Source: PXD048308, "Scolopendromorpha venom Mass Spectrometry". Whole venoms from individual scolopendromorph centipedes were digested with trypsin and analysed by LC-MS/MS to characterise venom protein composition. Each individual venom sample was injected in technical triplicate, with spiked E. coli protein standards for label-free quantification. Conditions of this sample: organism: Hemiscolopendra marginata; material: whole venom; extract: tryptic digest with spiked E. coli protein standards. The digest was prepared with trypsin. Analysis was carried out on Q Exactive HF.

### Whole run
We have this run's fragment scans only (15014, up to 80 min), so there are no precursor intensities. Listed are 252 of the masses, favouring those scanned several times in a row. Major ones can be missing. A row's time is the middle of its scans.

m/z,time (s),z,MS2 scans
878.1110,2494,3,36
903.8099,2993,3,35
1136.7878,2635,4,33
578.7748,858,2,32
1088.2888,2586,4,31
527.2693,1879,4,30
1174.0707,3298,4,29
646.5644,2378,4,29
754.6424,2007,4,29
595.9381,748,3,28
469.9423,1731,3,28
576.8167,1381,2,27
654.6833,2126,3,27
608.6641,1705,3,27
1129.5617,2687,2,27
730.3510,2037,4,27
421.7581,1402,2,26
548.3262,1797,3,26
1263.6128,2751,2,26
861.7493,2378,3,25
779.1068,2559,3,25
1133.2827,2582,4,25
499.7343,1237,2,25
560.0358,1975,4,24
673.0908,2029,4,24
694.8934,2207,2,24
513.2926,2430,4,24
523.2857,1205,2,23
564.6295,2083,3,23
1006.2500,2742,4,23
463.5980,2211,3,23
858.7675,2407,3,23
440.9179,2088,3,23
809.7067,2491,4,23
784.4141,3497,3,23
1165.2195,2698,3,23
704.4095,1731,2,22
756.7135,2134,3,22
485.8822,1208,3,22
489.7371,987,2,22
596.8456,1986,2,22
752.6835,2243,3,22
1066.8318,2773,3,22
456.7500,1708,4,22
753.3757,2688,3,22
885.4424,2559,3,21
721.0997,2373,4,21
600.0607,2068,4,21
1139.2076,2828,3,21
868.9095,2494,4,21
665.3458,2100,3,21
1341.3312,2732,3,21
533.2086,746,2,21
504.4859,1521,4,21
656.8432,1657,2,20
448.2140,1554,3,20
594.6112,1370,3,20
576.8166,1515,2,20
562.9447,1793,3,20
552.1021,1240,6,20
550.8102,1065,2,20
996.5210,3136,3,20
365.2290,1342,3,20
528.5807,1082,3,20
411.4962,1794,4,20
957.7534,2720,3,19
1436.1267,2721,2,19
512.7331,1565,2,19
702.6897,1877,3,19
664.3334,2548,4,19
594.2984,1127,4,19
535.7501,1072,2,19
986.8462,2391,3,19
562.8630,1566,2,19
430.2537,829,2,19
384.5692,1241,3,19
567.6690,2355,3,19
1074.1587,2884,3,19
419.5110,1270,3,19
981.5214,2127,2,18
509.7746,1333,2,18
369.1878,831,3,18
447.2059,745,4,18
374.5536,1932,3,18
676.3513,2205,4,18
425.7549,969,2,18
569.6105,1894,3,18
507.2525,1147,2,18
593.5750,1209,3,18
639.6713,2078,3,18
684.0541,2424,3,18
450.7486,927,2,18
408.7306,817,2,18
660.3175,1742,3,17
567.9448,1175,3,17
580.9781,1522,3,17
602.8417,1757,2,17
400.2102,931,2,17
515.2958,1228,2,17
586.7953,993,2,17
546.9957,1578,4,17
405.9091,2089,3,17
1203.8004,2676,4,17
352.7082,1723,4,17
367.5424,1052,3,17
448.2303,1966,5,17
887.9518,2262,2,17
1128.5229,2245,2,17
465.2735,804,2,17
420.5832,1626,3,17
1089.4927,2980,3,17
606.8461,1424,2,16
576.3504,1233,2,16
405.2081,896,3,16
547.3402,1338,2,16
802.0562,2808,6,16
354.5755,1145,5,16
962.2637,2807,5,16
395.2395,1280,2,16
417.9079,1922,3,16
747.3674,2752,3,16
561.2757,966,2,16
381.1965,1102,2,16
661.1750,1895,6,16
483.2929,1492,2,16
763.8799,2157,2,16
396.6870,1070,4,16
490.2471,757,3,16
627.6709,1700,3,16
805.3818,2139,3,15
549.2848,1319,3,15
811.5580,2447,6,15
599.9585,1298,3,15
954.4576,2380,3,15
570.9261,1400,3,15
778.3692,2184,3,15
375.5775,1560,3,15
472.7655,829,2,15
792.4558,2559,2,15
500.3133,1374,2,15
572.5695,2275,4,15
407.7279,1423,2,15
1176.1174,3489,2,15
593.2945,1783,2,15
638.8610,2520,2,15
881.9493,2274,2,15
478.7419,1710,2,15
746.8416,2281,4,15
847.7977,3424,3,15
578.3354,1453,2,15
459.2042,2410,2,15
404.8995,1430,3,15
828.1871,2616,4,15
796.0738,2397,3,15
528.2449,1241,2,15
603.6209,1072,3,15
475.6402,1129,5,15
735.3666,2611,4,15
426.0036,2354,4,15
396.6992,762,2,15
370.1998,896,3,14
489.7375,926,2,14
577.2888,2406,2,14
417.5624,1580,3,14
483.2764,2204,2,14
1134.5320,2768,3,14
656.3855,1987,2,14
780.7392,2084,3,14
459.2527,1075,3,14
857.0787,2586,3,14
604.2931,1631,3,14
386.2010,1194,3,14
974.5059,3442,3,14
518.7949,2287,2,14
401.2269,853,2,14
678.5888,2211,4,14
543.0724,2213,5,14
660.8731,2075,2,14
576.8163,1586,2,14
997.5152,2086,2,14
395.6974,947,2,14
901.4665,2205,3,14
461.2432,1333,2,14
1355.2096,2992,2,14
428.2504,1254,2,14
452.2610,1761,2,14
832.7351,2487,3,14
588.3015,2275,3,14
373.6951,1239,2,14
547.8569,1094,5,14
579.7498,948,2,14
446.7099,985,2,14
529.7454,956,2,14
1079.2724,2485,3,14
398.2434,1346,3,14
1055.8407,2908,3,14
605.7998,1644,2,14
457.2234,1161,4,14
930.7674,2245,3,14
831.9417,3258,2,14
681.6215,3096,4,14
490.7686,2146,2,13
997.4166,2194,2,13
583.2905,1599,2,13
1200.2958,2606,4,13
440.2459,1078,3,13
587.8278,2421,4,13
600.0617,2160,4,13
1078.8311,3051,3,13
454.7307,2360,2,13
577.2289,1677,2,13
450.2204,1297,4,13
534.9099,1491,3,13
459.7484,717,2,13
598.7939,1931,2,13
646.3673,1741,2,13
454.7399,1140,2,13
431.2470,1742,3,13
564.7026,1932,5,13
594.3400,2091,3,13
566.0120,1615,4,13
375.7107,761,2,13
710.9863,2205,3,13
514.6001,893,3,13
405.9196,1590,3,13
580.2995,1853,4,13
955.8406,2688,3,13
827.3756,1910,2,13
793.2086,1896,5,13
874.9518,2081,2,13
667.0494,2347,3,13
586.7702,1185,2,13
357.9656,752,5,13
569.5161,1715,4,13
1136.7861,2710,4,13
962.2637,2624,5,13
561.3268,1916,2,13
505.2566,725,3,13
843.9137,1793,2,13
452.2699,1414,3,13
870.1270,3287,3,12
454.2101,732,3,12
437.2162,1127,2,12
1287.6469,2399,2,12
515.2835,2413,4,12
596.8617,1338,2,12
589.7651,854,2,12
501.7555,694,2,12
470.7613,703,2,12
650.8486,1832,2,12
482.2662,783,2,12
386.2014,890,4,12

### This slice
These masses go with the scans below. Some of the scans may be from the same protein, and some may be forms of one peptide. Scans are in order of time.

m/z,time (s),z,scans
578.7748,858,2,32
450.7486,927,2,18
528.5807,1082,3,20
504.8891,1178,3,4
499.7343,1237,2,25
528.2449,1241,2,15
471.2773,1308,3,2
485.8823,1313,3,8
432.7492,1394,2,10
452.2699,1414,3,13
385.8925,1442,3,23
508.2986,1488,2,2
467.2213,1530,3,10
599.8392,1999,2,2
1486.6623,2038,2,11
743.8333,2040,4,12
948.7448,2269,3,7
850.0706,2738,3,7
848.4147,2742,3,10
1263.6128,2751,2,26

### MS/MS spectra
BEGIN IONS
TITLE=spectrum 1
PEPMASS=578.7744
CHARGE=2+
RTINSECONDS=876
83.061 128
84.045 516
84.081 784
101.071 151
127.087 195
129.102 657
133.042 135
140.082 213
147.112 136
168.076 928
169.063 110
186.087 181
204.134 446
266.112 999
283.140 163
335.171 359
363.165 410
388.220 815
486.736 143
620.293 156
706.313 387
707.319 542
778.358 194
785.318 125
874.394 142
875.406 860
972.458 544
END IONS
Proposed peptide: QGPPASAC(cam)PSGK (confidence 99%)
Protein: Cysteine-rich venom protein (A0A646QDZ6, Hemiscolopendra marginata)
Explained peaks:
| m/z | ion |
|---|---|
| 84.045 | Imm-Q-NH3 |
| 84.081 | Imm-K-NH3 |
| 101.071 | a1 |
| 129.102 | y1-H2O |
| 133.042 | Imm-C(cam) |
| 147.112 | y1 |
| 168.076 | b2-H2O |
| 169.063 | b2-NH3 |
| 186.087 | b2 |
| 204.134 | y2 |
| 266.112 | b3-NH3 |
| 283.140 | b3 |
| 363.165 | b4-NH3 |
| 388.220 | y4 |
| 706.313 | y7 |

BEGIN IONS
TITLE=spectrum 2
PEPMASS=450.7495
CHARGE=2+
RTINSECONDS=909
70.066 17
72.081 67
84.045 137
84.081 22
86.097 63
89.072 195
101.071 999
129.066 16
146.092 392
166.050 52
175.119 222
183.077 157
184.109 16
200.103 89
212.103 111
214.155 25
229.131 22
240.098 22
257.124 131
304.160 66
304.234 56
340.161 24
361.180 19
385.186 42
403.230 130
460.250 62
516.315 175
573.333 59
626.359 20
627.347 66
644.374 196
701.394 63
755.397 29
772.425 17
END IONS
Proposed peptide: (cam)-AQQIVER (confidence 85%)
Protein: Cysteine-rich venom protein (A0A646QDZ6, Hemiscolopendra marginata)
Explained peaks:
| m/z | ion |
|---|---|
| 72.081 | Imm-V |
| 84.045 | Imm-E-H2O |
| 86.097 | Imm-L/I |
| 101.071 | a1 |
| 129.066 | b1 |
| 175.119 | y1 |
| 229.131 | a2 |
| 240.098 | b2-NH3 |
| 257.124 | b2 |
| 304.160 | y2 |
| 385.186 | b3 |
| 403.230 | y3 |
| 516.315 | y4 |
| 626.359 | y5-H2O |
| 627.347 | y5-NH3 |
| 644.374 | y5 |
| 755.397 | y6-NH3 |
| 772.425 | y6 |

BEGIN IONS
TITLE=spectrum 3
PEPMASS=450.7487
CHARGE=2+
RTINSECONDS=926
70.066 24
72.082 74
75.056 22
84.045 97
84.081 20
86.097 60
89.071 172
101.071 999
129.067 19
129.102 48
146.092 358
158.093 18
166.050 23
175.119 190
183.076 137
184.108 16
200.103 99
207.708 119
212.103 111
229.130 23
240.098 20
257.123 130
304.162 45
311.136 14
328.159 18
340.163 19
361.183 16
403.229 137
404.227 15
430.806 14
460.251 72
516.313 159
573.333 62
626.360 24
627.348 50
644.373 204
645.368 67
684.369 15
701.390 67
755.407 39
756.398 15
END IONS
Same precursor as scan 2 and at about the same time. Recurring here: that scan's b1, b2, y1, y2, y3, y4 and y5.
Proposed peptide: (cam)-AQQIVER (confidence 75%)
Protein: Cysteine-rich venom protein (A0A646QDZ6, Hemiscolopendra marginata), if the peptide is right
Explained peaks:
| m/z | ion |
|---|---|
| 72.082 | Imm-V |
| 84.045 | Imm-E-H2O |
| 86.097 | Imm-L/I |
| 101.071 | a1 |
| 129.067 | b1 |
| 158.093 | y1-NH3 |
| 175.119 | y1 |
| 229.130 | a2 |
| 240.098 | b2-NH3 |
| 257.123 | b2 |
| 304.162 | y2 |
| 403.229 | y3 |
| 516.313 | y4 |
| 626.360 | y5-H2O |
| 627.348 | y5-NH3 |
| 644.373 | y5 |
| 755.407 | y6-NH3 |

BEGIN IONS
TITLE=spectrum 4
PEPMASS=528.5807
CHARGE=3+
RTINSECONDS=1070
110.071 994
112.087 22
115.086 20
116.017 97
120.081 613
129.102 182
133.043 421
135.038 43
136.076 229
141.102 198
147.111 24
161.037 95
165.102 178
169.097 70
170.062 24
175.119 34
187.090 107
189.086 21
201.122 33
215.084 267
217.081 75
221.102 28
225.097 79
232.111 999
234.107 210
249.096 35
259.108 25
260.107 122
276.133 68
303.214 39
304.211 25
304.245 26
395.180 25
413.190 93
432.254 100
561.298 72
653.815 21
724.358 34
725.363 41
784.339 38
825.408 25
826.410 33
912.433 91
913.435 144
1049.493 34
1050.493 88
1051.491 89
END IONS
Proposed peptide: C(cam)VFQHSTYEERK (confidence 99%)
Protein: Cysteine-rich venom protein (A0A646QDZ6, Hemiscolopendra marginata)
Explained peaks:
| m/z | ion |
|---|---|
| 110.071 | Imm-H |
| 112.087 | Imm-R-NH3 |
| 120.081 | Imm-F |
| 129.102 | y1-H2O |
| 133.043 | a1 |
| 136.076 | Imm-Y |
| 147.111 | y1 |
| 189.086 | internal ST |
| 225.097 | internal HS |
| 232.111 | a2 |
| 260.107 | b2 |
| 276.133 | internal FQ |
| 303.214 | y2 |
| 413.190 | internal FQH |
| 432.254 | y3 |
| 561.298 | y4 |
| 653.815 | y10-H2O²⁺ |
| 724.358 | y5 |
| 825.408 | y6 |
| 912.433 | y7 |
| 1049.493 | y8 |

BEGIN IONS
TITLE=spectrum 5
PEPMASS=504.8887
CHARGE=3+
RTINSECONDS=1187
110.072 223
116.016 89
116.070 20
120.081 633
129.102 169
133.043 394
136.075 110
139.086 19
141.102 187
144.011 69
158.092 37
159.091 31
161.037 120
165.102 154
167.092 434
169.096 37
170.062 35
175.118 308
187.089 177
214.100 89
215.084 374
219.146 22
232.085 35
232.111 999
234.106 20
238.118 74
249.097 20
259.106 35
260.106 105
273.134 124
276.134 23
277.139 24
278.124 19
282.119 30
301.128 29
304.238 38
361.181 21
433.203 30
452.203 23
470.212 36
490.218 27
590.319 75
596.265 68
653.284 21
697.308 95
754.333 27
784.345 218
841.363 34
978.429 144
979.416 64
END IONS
Proposed peptide: C(cam)VFQH(cam)STYEER (confidence 70%)
Protein: Cysteine-rich venom protein (A0A646QDZ6, Hemiscolopendra marginata), if the peptide is right
Explained peaks:
| m/z | ion |
|---|---|
| 110.072 | Imm-H |
| 120.081 | Imm-F |
| 133.043 | a1 |
| 136.075 | Imm-Y |
| 158.092 | y1-NH3 |
| 175.118 | y1 |
| 232.111 | a2 |
| 260.106 | b2 |
| 276.134 | internal FQ |
| 282.119 | internal H(cam)S |
| 433.203 | y3 |
| 470.212 | internal FQH(cam) |
| 596.265 | y4 |
| 697.308 | y5 |
| 784.345 | y6 |
| 978.429 | y7 |

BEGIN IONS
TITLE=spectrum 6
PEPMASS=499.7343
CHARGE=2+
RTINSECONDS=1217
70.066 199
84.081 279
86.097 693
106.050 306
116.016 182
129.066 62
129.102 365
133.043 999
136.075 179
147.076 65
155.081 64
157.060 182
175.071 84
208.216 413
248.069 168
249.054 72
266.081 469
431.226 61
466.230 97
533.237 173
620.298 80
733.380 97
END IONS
Proposed peptide: SSKYPGLC(cam)S (confidence 99%)
Protein: Cysteine-rich venom protein (A0A646QDZ6, Hemiscolopendra marginata)
Explained peaks:
| m/z | ion |
|---|---|
| 70.066 | Imm-P |
| 84.081 | Imm-K-NH3 |
| 86.097 | Imm-L/I |
| 106.050 | y1 |
| 133.043 | Imm-C(cam) |
| 136.075 | Imm-Y |
| 147.076 | a2 |
| 155.081 | internal PG |
| 157.060 | b2-H2O |
| 175.071 | b2 |
| 248.069 | y2-H2O |
| 266.081 | y2 |
| 431.226 | internal YPGL |
| 466.230 | b4 |
| 533.237 | y5 |
| 620.298 | b6 |
| 733.380 | b7 |

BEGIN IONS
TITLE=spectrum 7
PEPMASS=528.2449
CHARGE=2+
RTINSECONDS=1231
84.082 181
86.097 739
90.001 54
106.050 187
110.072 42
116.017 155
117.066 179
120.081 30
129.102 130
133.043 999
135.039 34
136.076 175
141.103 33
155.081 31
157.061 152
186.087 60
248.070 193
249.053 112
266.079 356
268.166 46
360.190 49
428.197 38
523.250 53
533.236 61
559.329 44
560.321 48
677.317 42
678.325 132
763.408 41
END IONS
Proposed peptide: (cam)-SSKYPGLC(cam)S (confidence 45%) / SSK(cam)YPGLC(cam)S (confidence 25%)
The site of the modification is ambiguous.
Protein: Cysteine-rich venom protein (A0A646QDZ6, Hemiscolopendra marginata), if the peptide is right
Explained peaks, assuming the first:
| m/z | ion |
|---|---|
| 84.082 | Imm-K-NH3 |
| 86.097 | Imm-L/I |
| 106.050 | y1 |
| 117.066 | a1 |
| 133.043 | Imm-C(cam) |
| 136.076 | Imm-Y |
| 155.081 | internal PG |
| 248.070 | y2-H2O |
| 266.079 | y2 |
| 268.166 | internal PGL |
| 360.190 | b3 |
| 428.197 | internal PGLC(cam) |
| 523.250 | b4 |
| 533.236 | y5 |
| 677.317 | b6 |

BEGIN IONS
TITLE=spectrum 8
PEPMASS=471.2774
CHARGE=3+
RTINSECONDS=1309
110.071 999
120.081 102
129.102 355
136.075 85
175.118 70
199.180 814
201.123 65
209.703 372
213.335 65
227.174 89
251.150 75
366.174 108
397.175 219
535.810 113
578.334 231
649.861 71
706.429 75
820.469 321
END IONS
Proposed peptide: LLDLHNKFRQK (confidence 50%) / ILDIHNKFRQK (confidence 50%)
Mass alone cannot separate the I and L versions.
Protein: Cysteine-rich venom protein (A0A646QDZ6, Hemiscolopendra marginata)
Explained peaks, assuming the first:
| m/z | ion |
|---|---|
| 110.071 | Imm-H |
| 120.081 | Imm-F |
| 129.102 | y1-H2O |
| 199.180 | a2 |
| 227.174 | b2 |
| 251.150 | internal LH |
| 366.174 | internal DLH |
| 535.810 | y8²⁺ |
| 578.334 | y4 |
| 649.861 | y10²⁺ |
| 706.429 | y5 |
| 820.469 | y6 |

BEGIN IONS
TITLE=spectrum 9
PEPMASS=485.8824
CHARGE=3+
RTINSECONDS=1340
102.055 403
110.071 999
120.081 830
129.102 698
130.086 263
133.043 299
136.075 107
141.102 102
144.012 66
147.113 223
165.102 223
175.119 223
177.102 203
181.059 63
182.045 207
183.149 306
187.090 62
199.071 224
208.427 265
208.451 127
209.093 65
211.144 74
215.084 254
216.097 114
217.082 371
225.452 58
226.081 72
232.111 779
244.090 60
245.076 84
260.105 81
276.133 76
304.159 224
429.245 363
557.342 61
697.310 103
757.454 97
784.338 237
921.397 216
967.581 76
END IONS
Against scan 4, the neutral mass is about 128.09 Da lighter. Shared peaks include scan 4's b2. Moved by the same mass: scan 4's y2 to 175.119 (y1 here), y3 to 304.159 (y2 here), y6 to 697.310 (y5 here), y7 to 784.338 (y6 here), y8 to 921.397 (y7 here).
Proposed peptide: C(cam)VFQHSTYEER (confidence 99%)
Protein: Cysteine-rich venom protein (A0A646QDZ6, Hemiscolopendra marginata)
Explained peaks:
| m/z | ion |
|---|---|
| 102.055 | Imm-E |
| 110.071 | Imm-H |
| 120.081 | Imm-F |
| 133.043 | a1 |
| 136.075 | Imm-Y |
| 175.119 | y1 |
| 232.111 | a2 |
| 260.105 | b2 |
| 276.133 | internal FQ |
| 304.159 | y2 |
| 697.310 | y5 |
| 784.338 | y6 |
| 921.397 | y7 |

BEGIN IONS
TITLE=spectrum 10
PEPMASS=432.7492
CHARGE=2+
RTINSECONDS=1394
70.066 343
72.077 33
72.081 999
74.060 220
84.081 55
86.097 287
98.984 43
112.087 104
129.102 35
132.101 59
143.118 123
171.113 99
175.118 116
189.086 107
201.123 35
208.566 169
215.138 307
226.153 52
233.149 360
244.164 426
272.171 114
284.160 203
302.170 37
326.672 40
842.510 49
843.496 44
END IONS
Proposed peptide: no confident match

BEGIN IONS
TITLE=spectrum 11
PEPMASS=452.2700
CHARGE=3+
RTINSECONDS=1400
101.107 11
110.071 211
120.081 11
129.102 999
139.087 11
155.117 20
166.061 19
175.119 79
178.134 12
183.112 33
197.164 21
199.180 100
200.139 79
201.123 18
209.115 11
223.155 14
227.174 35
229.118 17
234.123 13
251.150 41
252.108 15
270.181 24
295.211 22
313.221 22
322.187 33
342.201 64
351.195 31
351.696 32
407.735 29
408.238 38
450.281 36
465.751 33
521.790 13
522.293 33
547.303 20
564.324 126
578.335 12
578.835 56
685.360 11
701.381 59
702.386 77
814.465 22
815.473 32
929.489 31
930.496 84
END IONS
Proposed peptide: AKLLDLHNKFR (confidence 50%) / AKILDIHNKFR (confidence 50%)
Mass alone cannot separate the I and L versions.
Protein: Cysteine-rich venom protein (A0A646QDZ6, Hemiscolopendra marginata)
Explained peaks, assuming the first:
| m/z | ion |
|---|---|
| 101.107 | Imm-K |
| 110.071 | Imm-H |
| 120.081 | Imm-F |
| 175.119 | y1 |
| 183.112 | b2-NH3 |
| 200.139 | b2 |
| 295.211 | b3-H2O |
| 313.221 | b3 |
| 322.187 | y2 |
| 342.201 | internal LLD |
| 351.195 | y5²⁺ |
| 407.735 | y6²⁺ |
| 450.281 | y3 |
| 521.790 | y8²⁺ |
| 547.303 | y4-NH3 |
| 564.324 | y4 |
| 578.335 | y9²⁺ |
| 701.381 | y5 |
| 814.465 | y6 |
| 929.489 | y7 |

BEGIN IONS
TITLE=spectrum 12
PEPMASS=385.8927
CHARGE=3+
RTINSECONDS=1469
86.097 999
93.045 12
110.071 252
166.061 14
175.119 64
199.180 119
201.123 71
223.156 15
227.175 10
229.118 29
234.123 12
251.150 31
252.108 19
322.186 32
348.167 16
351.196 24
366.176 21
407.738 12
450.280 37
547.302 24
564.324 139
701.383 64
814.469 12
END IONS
Proposed peptide: LLDLHNKFR (confidence 50%) / ILDIHNKFR (confidence 50%)
Mass alone cannot separate the I and L versions.
Protein: Cysteine-rich venom protein (A0A646QDZ6, Hemiscolopendra marginata)
Explained peaks, assuming the first:
| m/z | ion |
|---|---|
| 86.097 | Imm-L/I |
| 110.071 | Imm-H |
| 175.119 | y1 |
| 199.180 | a2 |
| 201.123 | internal LD-CO |
| 223.156 | internal LH-CO |
| 227.175 | b2 |
| 229.118 | internal LD |
| 251.150 | internal LH |
| 252.108 | internal HN |
| 322.186 | y2 |
| 351.196 | y5²⁺ |
| 366.176 | internal DLH |
| 407.738 | y6²⁺ |
| 450.280 | y3 |
| 547.302 | y4-NH3 |
| 564.324 | y4 |
| 701.383 | y5 |
| 814.469 | y6 |

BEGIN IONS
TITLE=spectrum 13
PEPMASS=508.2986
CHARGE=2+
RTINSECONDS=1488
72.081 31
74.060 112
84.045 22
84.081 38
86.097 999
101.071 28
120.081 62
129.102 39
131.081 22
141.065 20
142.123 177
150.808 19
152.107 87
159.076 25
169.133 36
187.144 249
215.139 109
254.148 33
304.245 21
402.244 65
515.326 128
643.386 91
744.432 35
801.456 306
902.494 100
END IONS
Proposed peptide: unassigned

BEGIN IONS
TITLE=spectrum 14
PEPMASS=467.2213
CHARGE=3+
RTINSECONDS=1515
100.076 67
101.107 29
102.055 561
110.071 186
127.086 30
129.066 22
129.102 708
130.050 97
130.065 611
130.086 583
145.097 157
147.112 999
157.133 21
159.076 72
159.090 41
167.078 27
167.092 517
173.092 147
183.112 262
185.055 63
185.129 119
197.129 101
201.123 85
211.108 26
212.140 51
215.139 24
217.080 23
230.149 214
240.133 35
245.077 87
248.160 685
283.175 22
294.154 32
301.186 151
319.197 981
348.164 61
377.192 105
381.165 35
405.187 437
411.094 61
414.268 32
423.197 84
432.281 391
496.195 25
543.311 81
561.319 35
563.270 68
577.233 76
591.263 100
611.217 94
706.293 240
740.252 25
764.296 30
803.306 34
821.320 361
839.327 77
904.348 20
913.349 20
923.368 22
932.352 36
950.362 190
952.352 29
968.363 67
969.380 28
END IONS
Proposed peptide: EVH(cam)WDDEIATK (confidence 60%) / (cam)-EVHWDDEIATK (confidence 10%)
The site of the modification is ambiguous.
Protein: Cysteine-rich venom protein (A0A646QDZ6, Hemiscolopendra marginata), if the peptide is right
Explained peaks, assuming the first:
| m/z | ion |
|---|---|
| 101.107 | Imm-K |
| 102.055 | a1 |
| 110.071 | Imm-H |
| 129.102 | y1-H2O |
| 130.086 | y1-NH3 |
| 145.097 | internal AT-CO |
| 147.112 | y1 |
| 157.133 | internal IA-CO |
| 159.090 | Imm-W |
| 173.092 | internal AT |
| 185.129 | internal IA |
| 201.123 | a2 |
| 211.108 | b2-H2O |
| 217.080 | internal DE-CO |
| 230.149 | y2-H2O |
| 245.077 | internal DE |
| 248.160 | y2 |
| 294.154 | internal VH(cam) |
| 301.186 | y3-H2O |
| 319.197 | y3 |
| 381.165 | internal H(cam)W |
| 405.187 | b3-H2O |
| 414.268 | y4-H2O |
| 423.197 | b3 |
| 432.281 | y4 |
| 496.195 | internal H(cam)WD |
| 543.311 | y5-H2O |
| 561.319 | y5 |
| 591.263 | b4-H2O |
| 611.217 | internal H(cam)WDD |
| 706.293 | b5-H2O |
| 821.320 | b6-H2O |
| 839.327 | b6 |
| 950.362 | b7-H2O |
| 968.363 | b7 |

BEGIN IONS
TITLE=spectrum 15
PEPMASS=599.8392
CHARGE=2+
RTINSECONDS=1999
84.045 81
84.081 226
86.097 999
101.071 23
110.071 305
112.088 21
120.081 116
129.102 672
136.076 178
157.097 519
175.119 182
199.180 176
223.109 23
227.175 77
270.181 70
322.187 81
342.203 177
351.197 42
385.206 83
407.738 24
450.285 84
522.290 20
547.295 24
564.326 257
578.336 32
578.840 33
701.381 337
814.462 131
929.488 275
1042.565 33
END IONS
Proposed peptide: (carb)-LLDLHNKFR (confidence 45%) / (carb)-ILDIHNKFR (confidence 45%)
Mass alone cannot separate the I and L versions.
Protein: Cysteine-rich venom protein (A0A646QDZ6, Hemiscolopendra marginata)
Explained peaks, assuming the first:
| m/z | ion |
|---|---|
| 84.081 | Imm-K-NH3 |
| 86.097 | Imm-L/I |
| 110.071 | Imm-H |
| 112.088 | Imm-R-NH3 |
| 120.081 | Imm-F |
| 129.102 | a1 |
| 157.097 | b1 |
| 175.119 | y1 |
| 270.181 | b2 |
| 322.187 | y2 |
| 342.203 | internal LDL |
| 351.197 | y5²⁺ |
| 385.206 | b3 |
| 407.738 | y6²⁺ |
| 450.285 | y3 |
| 547.295 | y4-NH3 |
| 564.326 | y4 |
| 701.381 | y5 |
| 814.462 | y6 |
| 929.488 | y7 |
| 1042.565 | y8 |

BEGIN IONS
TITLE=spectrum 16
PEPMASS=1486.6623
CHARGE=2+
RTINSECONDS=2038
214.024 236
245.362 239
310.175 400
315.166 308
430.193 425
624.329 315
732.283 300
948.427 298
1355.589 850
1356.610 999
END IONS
Proposed peptide: KADDGQAYVFC(cam)QYAPGGNYQDQSVYK (confidence 60%)
Protein: Cysteine-rich venom protein (A0A646QDZ6, Hemiscolopendra marginata), if the peptide is right
Explained peaks:
| m/z | ion |
|---|---|
| 310.175 | y2 |
| 315.166 | b3 |
| 430.193 | b4 |
| 624.329 | y5 |
| 948.427 | b9 |

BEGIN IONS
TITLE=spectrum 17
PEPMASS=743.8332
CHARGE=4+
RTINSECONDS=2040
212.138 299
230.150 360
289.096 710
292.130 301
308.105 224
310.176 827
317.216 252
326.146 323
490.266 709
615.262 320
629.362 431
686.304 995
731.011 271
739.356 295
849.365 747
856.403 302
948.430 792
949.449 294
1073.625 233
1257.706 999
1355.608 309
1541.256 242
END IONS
Proposed peptide: KADDGQAYVFC(cam)QYAPGGNYQDQSVYK (confidence 90%)
Protein: Cysteine-rich venom protein (A0A646QDZ6, Hemiscolopendra marginata)
Explained peaks:
| m/z | ion |
|---|---|
| 289.096 | internal C(cam)Q |
| 308.105 | internal FC(cam) |
| 310.176 | y2 |
| 615.262 | b6 |
| 686.304 | b7 |
| 739.356 | y6 |
| 849.365 | b8 |
| 948.430 | b9 |
| 1355.608 | y12 |

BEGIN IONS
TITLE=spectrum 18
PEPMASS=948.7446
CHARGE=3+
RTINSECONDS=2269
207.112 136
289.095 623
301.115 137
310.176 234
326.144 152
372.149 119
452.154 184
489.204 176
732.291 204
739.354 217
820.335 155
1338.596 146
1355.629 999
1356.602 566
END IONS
Against scan 17, the neutral mass is about 128.09 Da lighter. The peaks in common include that scan's y2, y6 and y12. Shifted by that mass: that scan's b9 to 820.335 (b8 here).
Proposed peptide: ADDGQAYVFC(cam)QYAPGGNYQDQSVYK (confidence 60%)
Protein: Cysteine-rich venom protein (A0A646QDZ6, Hemiscolopendra marginata), if the peptide is right
Explained peaks:
| m/z | ion |
|---|---|
| 289.095 | internal C(cam)Q |
| 301.115 | internal DGQ |
| 310.176 | y2 |
| 326.144 | internal PGGN |
| 372.149 | internal QDQ |
| 739.354 | y6 |
| 820.335 | b8 |
| 1338.596 | y12-NH3 |
| 1355.629 | y12 |

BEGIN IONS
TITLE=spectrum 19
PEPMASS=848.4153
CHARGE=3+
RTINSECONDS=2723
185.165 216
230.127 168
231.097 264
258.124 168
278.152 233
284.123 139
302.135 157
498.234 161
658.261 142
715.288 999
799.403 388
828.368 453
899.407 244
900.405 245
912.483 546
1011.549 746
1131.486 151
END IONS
Proposed peptide: unassigned

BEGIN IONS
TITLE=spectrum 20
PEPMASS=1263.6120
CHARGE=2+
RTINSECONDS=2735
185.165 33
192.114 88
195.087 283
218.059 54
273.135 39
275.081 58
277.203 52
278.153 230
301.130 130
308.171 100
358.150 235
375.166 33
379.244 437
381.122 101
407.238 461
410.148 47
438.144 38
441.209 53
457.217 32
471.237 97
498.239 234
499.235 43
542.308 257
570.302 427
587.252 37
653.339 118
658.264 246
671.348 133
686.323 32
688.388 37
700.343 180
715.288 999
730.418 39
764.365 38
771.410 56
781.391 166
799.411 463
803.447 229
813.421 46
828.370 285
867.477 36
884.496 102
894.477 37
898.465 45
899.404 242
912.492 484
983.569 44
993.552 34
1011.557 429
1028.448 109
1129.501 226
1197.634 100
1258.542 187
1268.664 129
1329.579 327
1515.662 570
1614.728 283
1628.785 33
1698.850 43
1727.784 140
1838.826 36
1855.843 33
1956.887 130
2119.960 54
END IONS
Proposed peptide: VIGHYTQLVWAETEAIGC(cam)GYMK (confidence 99%)
Protein: Cysteine-rich venom protein (A0A646QDZ6, Hemiscolopendra marginata)
Explained peaks:
| m/z | ion |
|---|---|
| 185.165 | a2 |
| 195.087 | internal GH |
| 218.059 | internal GC(cam) |
| 273.135 | internal HY-CO |
| 275.081 | internal GC(cam)G |
| 278.153 | y2 |
| 301.130 | internal HY |
| 308.171 | internal IGH |
| 358.150 | internal GHY |
| 379.244 | a4 |
| 381.122 | internal C(cam)GY |
| 407.238 | b4 |
| 438.144 | internal GC(cam)GY |
| 441.209 | y3 |
| 498.239 | y4 |
| 542.308 | a5 |
| 570.302 | b5 |
| 653.339 | b6-H2O |
| 658.264 | y5 |
| 671.348 | b6 |
| 715.288 | y6 |
| 771.410 | a7 |
| 781.391 | b7-H2O |
| 799.411 | b7 |
| 828.370 | y7 |
| 884.496 | a8 |
| 894.477 | b8-H2O |
| 899.404 | y8 |
| 912.492 | b8 |
| 983.569 | a9 |
| 993.552 | b9-H2O |
| 1011.557 | b9 |
| 1028.448 | y9 |
| 1129.501 | y10 |
| 1197.634 | b10 |
| 1258.542 | y11 |
| 1268.664 | b11 |
| 1329.579 | y12 |
| 1515.662 | y13 |
| 1614.728 | y14 |
| 1698.850 | b15 |
| 1727.784 | y15 |
| 1838.826 | y16-NH3 |
| 1855.843 | y16 |
| 1956.887 | y17 |
| 2119.960 | y18 |

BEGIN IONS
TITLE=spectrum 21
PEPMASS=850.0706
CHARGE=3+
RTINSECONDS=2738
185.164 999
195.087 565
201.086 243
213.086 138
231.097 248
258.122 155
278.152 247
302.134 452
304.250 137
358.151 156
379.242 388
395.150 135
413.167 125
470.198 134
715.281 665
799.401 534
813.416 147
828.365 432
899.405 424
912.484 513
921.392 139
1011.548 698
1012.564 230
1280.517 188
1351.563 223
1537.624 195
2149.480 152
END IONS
Proposed peptide: VIGHYTQLVWAETEAIGC(cam)GYMK + a sodium ion in place of a proton (+21.982 Da) (site open) (confidence 40%)
Protein: Cysteine-rich venom protein (A0A646QDZ6, Hemiscolopendra marginata), if the peptide is right
Explained peaks:
| m/z | ion |
|---|---|
| 185.164 | a2 |
| 195.087 | internal GH |
| 201.086 | internal EA |
| 213.086 | internal TE-H2O |
| 231.097 | internal TE |
| 258.122 | internal WA |
| 278.152 | y2 |
| 358.151 | y6²⁺ |
| 715.281 | y6 |
| 799.401 | b7 |
| 828.365 | y7 |
| 899.405 | y8 |
| 912.484 | b8 |
| 1011.548 | b9 |
| 1280.517 | y11 |
| 1351.563 | y12 |
| 1537.624 | y13 |

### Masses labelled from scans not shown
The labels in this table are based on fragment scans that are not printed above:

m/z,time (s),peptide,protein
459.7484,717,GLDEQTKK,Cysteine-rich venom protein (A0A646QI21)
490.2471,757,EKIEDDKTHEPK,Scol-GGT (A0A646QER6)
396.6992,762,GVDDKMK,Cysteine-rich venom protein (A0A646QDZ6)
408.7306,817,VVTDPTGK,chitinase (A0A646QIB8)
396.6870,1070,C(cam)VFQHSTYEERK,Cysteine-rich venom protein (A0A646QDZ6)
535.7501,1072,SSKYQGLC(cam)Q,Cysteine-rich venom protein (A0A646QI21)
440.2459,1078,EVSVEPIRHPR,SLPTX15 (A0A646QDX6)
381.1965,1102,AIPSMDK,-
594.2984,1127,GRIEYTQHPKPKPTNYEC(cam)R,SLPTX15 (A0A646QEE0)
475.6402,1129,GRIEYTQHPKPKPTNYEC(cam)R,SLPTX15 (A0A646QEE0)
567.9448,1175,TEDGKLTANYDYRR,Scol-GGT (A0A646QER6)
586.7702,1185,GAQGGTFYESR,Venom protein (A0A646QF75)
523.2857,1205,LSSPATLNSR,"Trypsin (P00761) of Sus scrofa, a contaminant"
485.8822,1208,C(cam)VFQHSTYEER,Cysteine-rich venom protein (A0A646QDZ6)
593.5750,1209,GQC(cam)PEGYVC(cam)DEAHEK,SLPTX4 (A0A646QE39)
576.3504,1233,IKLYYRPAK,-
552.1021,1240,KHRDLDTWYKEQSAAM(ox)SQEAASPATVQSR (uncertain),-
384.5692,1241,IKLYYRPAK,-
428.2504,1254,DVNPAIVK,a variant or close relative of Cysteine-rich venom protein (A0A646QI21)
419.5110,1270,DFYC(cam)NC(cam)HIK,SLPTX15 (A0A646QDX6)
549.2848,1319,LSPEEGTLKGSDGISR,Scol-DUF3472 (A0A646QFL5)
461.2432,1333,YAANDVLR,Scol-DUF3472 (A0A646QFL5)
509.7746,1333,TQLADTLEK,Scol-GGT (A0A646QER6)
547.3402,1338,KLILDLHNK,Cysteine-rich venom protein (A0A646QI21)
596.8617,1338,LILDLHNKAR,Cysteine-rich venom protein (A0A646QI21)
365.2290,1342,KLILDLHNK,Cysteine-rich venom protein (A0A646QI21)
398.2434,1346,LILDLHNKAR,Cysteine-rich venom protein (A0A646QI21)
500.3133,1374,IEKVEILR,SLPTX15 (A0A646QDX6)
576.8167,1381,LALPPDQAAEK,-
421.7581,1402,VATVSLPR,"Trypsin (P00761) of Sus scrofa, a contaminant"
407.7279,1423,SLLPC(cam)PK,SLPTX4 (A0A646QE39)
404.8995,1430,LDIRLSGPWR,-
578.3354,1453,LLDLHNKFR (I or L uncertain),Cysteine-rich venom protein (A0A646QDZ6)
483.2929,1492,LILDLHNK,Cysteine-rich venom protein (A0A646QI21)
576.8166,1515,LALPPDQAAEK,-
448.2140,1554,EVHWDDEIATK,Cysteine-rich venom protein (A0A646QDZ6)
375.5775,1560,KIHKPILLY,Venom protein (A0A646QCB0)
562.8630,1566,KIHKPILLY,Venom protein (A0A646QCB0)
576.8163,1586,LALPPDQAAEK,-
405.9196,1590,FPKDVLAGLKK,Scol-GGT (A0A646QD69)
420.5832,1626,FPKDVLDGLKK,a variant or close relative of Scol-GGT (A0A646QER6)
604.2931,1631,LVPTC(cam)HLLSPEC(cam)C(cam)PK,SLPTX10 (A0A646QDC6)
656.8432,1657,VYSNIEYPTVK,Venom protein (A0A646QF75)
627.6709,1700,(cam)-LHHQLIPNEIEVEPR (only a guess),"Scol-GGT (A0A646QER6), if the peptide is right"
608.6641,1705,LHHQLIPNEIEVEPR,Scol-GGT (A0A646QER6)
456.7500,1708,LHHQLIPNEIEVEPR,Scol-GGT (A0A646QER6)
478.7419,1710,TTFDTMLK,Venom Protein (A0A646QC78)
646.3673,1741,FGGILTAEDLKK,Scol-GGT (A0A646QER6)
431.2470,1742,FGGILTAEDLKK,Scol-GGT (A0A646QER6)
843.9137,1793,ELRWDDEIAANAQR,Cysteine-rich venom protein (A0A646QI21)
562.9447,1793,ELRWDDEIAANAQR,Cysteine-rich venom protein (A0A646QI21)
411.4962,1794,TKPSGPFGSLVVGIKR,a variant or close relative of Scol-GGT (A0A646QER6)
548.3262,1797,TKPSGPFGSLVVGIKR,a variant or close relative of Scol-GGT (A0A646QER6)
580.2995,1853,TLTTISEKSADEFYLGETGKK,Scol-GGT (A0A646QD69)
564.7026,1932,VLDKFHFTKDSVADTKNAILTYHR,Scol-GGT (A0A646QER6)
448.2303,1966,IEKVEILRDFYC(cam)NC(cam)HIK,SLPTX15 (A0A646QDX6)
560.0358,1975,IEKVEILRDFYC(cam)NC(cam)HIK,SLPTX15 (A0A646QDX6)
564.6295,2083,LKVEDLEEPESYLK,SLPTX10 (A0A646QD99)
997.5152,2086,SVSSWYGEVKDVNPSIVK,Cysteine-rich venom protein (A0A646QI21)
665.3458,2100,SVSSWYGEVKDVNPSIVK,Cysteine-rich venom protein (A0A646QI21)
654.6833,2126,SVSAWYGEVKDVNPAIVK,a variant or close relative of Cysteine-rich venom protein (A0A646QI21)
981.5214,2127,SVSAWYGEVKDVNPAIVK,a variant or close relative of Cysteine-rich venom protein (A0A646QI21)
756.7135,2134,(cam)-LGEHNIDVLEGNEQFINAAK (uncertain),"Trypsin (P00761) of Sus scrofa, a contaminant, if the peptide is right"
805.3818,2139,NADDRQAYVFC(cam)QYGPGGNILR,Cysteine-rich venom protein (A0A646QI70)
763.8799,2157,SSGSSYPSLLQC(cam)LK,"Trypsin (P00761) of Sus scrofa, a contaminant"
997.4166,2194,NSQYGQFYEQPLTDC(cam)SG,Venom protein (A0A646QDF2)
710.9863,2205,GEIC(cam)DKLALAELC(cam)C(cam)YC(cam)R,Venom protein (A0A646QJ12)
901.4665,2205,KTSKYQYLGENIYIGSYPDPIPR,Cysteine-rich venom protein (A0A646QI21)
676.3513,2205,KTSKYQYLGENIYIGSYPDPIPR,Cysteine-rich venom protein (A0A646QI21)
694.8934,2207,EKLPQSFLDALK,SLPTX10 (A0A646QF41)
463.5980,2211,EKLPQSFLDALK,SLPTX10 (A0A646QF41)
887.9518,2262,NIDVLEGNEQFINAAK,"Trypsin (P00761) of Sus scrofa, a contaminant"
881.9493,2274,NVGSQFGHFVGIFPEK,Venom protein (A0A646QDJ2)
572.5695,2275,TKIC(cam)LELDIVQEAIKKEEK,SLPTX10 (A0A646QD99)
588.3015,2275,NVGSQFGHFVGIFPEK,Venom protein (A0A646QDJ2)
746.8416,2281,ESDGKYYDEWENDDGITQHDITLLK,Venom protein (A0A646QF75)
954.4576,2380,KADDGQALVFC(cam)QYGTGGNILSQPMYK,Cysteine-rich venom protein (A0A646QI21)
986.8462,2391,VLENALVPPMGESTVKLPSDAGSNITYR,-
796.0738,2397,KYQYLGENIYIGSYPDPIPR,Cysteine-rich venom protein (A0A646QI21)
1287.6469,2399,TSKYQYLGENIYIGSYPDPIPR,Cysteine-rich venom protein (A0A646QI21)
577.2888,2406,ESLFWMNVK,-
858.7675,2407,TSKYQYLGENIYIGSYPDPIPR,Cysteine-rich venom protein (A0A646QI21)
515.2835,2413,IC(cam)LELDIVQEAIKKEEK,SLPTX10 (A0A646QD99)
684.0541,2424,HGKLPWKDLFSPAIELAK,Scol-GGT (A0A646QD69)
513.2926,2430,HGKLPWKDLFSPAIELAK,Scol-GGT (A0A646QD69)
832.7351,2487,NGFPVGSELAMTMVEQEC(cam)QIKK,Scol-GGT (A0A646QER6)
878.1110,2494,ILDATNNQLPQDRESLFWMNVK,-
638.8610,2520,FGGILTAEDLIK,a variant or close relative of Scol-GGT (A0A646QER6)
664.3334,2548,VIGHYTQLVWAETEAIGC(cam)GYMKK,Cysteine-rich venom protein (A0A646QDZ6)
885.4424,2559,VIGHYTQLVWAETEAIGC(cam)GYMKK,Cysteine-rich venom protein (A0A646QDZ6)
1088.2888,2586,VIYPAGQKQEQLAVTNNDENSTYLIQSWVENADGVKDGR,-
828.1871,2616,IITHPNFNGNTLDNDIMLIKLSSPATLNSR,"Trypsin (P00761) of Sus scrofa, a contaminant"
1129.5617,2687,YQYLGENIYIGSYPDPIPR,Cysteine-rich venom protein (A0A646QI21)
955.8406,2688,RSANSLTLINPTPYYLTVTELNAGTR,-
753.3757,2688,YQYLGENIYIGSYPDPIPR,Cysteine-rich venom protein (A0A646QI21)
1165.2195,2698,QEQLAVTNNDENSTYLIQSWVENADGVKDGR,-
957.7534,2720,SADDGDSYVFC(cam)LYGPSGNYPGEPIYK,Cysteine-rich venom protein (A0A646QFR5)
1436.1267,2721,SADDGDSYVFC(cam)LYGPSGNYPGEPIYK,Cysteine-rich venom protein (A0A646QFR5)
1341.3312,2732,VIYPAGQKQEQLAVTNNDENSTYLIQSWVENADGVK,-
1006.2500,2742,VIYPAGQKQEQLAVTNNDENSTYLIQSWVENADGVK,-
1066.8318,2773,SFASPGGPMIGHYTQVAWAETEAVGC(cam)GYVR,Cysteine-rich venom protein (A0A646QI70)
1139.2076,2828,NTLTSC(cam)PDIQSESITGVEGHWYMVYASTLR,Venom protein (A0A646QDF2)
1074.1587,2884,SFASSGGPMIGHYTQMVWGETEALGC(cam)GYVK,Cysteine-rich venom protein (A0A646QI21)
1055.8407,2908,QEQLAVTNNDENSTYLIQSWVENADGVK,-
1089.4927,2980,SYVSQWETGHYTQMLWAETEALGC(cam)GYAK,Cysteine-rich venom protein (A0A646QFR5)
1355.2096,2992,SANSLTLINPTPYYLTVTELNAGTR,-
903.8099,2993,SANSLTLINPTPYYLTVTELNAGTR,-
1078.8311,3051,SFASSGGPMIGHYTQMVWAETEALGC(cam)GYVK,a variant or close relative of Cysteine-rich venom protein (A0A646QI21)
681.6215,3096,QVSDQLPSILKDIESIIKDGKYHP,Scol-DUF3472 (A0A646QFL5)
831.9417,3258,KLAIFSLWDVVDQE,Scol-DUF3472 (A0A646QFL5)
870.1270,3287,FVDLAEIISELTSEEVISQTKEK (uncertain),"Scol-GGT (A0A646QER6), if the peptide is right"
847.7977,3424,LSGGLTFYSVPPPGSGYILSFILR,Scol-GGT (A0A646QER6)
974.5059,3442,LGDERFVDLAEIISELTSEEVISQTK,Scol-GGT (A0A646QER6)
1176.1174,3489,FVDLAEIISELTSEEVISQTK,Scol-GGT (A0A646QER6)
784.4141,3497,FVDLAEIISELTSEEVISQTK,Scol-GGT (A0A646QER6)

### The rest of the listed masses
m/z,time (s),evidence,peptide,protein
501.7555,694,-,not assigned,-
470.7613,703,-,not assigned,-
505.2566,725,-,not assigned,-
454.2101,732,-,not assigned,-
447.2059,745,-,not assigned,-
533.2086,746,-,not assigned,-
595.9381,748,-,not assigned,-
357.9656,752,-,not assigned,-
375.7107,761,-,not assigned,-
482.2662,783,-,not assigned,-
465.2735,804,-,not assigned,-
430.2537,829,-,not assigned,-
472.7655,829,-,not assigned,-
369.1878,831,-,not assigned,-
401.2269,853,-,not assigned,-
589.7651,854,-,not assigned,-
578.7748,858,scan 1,QGPPASAC(cam)PSGK,Cysteine-rich venom protein (A0A646QDZ6)
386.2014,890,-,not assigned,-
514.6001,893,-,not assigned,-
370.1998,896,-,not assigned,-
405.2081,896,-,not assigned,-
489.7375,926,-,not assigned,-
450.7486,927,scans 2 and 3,(cam)-AQQIVER,Cysteine-rich venom protein (A0A646QDZ6)
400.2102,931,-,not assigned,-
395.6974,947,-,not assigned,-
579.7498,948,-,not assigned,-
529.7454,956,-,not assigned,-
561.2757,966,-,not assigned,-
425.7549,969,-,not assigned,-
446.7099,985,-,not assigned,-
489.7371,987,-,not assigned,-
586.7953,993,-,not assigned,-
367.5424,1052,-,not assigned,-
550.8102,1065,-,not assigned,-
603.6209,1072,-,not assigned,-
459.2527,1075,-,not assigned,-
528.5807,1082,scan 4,C(cam)VFQHSTYEERK,Cysteine-rich venom protein (A0A646QDZ6)
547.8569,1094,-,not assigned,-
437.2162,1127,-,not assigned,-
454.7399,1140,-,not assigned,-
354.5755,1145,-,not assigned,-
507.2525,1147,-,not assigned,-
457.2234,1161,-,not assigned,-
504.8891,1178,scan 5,C(cam)VFQH(cam)STYEER (uncertain),"Cysteine-rich venom protein (A0A646QDZ6), if the peptide is right"
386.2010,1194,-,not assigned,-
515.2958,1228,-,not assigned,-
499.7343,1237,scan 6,SSKYPGLC(cam)S,Cysteine-rich venom protein (A0A646QDZ6)
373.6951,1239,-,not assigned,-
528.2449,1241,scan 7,(cam)-SSKYPGLC(cam)S (only a guess),"Cysteine-rich venom protein (A0A646QDZ6), if the peptide is right"
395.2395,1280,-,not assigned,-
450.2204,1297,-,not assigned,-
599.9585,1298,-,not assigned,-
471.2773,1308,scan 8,LLDLHNKFRQK (I or L uncertain),Cysteine-rich venom protein (A0A646QDZ6)
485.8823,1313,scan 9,C(cam)VFQHSTYEER,Cysteine-rich venom protein (A0A646QDZ6)
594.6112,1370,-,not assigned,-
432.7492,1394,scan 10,not assigned,-
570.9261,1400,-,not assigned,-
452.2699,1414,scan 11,AKLLDLHNKFR (I or L uncertain),Cysteine-rich venom protein (A0A646QDZ6)
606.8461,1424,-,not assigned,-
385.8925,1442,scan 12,LLDLHNKFR (I or L uncertain),Cysteine-rich venom protein (A0A646QDZ6)
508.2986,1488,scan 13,not assigned,-
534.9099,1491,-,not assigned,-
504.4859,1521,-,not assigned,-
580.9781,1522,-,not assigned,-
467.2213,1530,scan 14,EVH(cam)WDDEIATK (uncertain),"Cysteine-rich venom protein (A0A646QDZ6), if the peptide is right"
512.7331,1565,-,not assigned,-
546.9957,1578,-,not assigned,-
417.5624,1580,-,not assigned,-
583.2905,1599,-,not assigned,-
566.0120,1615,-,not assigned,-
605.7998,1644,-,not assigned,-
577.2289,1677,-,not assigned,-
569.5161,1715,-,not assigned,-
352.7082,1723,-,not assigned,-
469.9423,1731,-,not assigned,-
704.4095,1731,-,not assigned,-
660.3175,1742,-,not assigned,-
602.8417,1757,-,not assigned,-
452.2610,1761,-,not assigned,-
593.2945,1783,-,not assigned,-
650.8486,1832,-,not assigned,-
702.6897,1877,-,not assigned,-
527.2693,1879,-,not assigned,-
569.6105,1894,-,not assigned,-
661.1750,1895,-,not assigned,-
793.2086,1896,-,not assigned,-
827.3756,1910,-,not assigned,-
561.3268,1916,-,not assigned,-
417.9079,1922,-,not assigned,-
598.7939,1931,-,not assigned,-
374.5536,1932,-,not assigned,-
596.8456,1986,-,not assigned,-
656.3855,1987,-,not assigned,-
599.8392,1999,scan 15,(carb)-LLDLHNKFR (I or L uncertain),Cysteine-rich venom protein (A0A646QDZ6)
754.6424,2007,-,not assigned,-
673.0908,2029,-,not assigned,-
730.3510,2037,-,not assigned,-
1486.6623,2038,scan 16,KADDGQAYVFC(cam)QYAPGGNYQDQSVYK (uncertain),"Cysteine-rich venom protein (A0A646QDZ6), if the peptide is right"
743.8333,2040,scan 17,KADDGQAYVFC(cam)QYAPGGNYQDQSVYK,Cysteine-rich venom protein (A0A646QDZ6)
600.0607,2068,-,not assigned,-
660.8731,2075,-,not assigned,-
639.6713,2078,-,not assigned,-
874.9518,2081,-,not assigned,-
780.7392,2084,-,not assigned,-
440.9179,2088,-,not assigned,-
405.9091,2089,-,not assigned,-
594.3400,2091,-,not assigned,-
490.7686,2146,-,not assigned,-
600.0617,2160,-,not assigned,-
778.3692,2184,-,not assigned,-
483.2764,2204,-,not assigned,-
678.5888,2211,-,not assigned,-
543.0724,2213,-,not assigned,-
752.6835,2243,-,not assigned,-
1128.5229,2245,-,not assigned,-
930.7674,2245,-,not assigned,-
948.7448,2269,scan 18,ADDGQAYVFC(cam)QYAPGGNYQDQSVYK (uncertain),"Cysteine-rich venom protein (A0A646QDZ6), if the peptide is right"
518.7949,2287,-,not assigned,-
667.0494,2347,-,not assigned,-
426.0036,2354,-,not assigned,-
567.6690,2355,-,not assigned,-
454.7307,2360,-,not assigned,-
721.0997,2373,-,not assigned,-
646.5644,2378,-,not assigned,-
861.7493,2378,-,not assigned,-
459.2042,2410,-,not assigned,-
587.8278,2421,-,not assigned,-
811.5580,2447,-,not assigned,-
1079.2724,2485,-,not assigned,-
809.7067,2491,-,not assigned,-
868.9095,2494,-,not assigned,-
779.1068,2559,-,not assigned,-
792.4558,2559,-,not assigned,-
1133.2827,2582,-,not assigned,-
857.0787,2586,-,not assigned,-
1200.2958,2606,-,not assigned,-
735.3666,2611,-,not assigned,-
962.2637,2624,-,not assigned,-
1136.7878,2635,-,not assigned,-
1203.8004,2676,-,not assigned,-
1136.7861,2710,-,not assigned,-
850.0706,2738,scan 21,VIGHYTQLVWAETEAIGC(cam)GYMK with a sodium ion in place of a proton (+21.982 Da); the site is not settled (only a guess),"Cysteine-rich venom protein (A0A646QDZ6), if the peptide is right"
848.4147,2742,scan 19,not assigned,-
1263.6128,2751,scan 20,VIGHYTQLVWAETEAIGC(cam)GYMK,Cysteine-rich venom protein (A0A646QDZ6)
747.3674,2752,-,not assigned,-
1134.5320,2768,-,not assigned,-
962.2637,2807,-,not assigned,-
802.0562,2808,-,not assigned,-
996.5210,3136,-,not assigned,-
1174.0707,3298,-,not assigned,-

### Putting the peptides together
- Scans 1, 2, 4, 6, 8, 9, 11, 12, 15, 17 and 20: 10 peptides of Cysteine-rich venom protein (A0A646QDZ6, Hemiscolopendra marginata). These scans cover residues 37-49, 77-95 and 144-212 of its 212 residues. Scans 3, 5, 7, 14, 16, 18 and 21 may belong here too.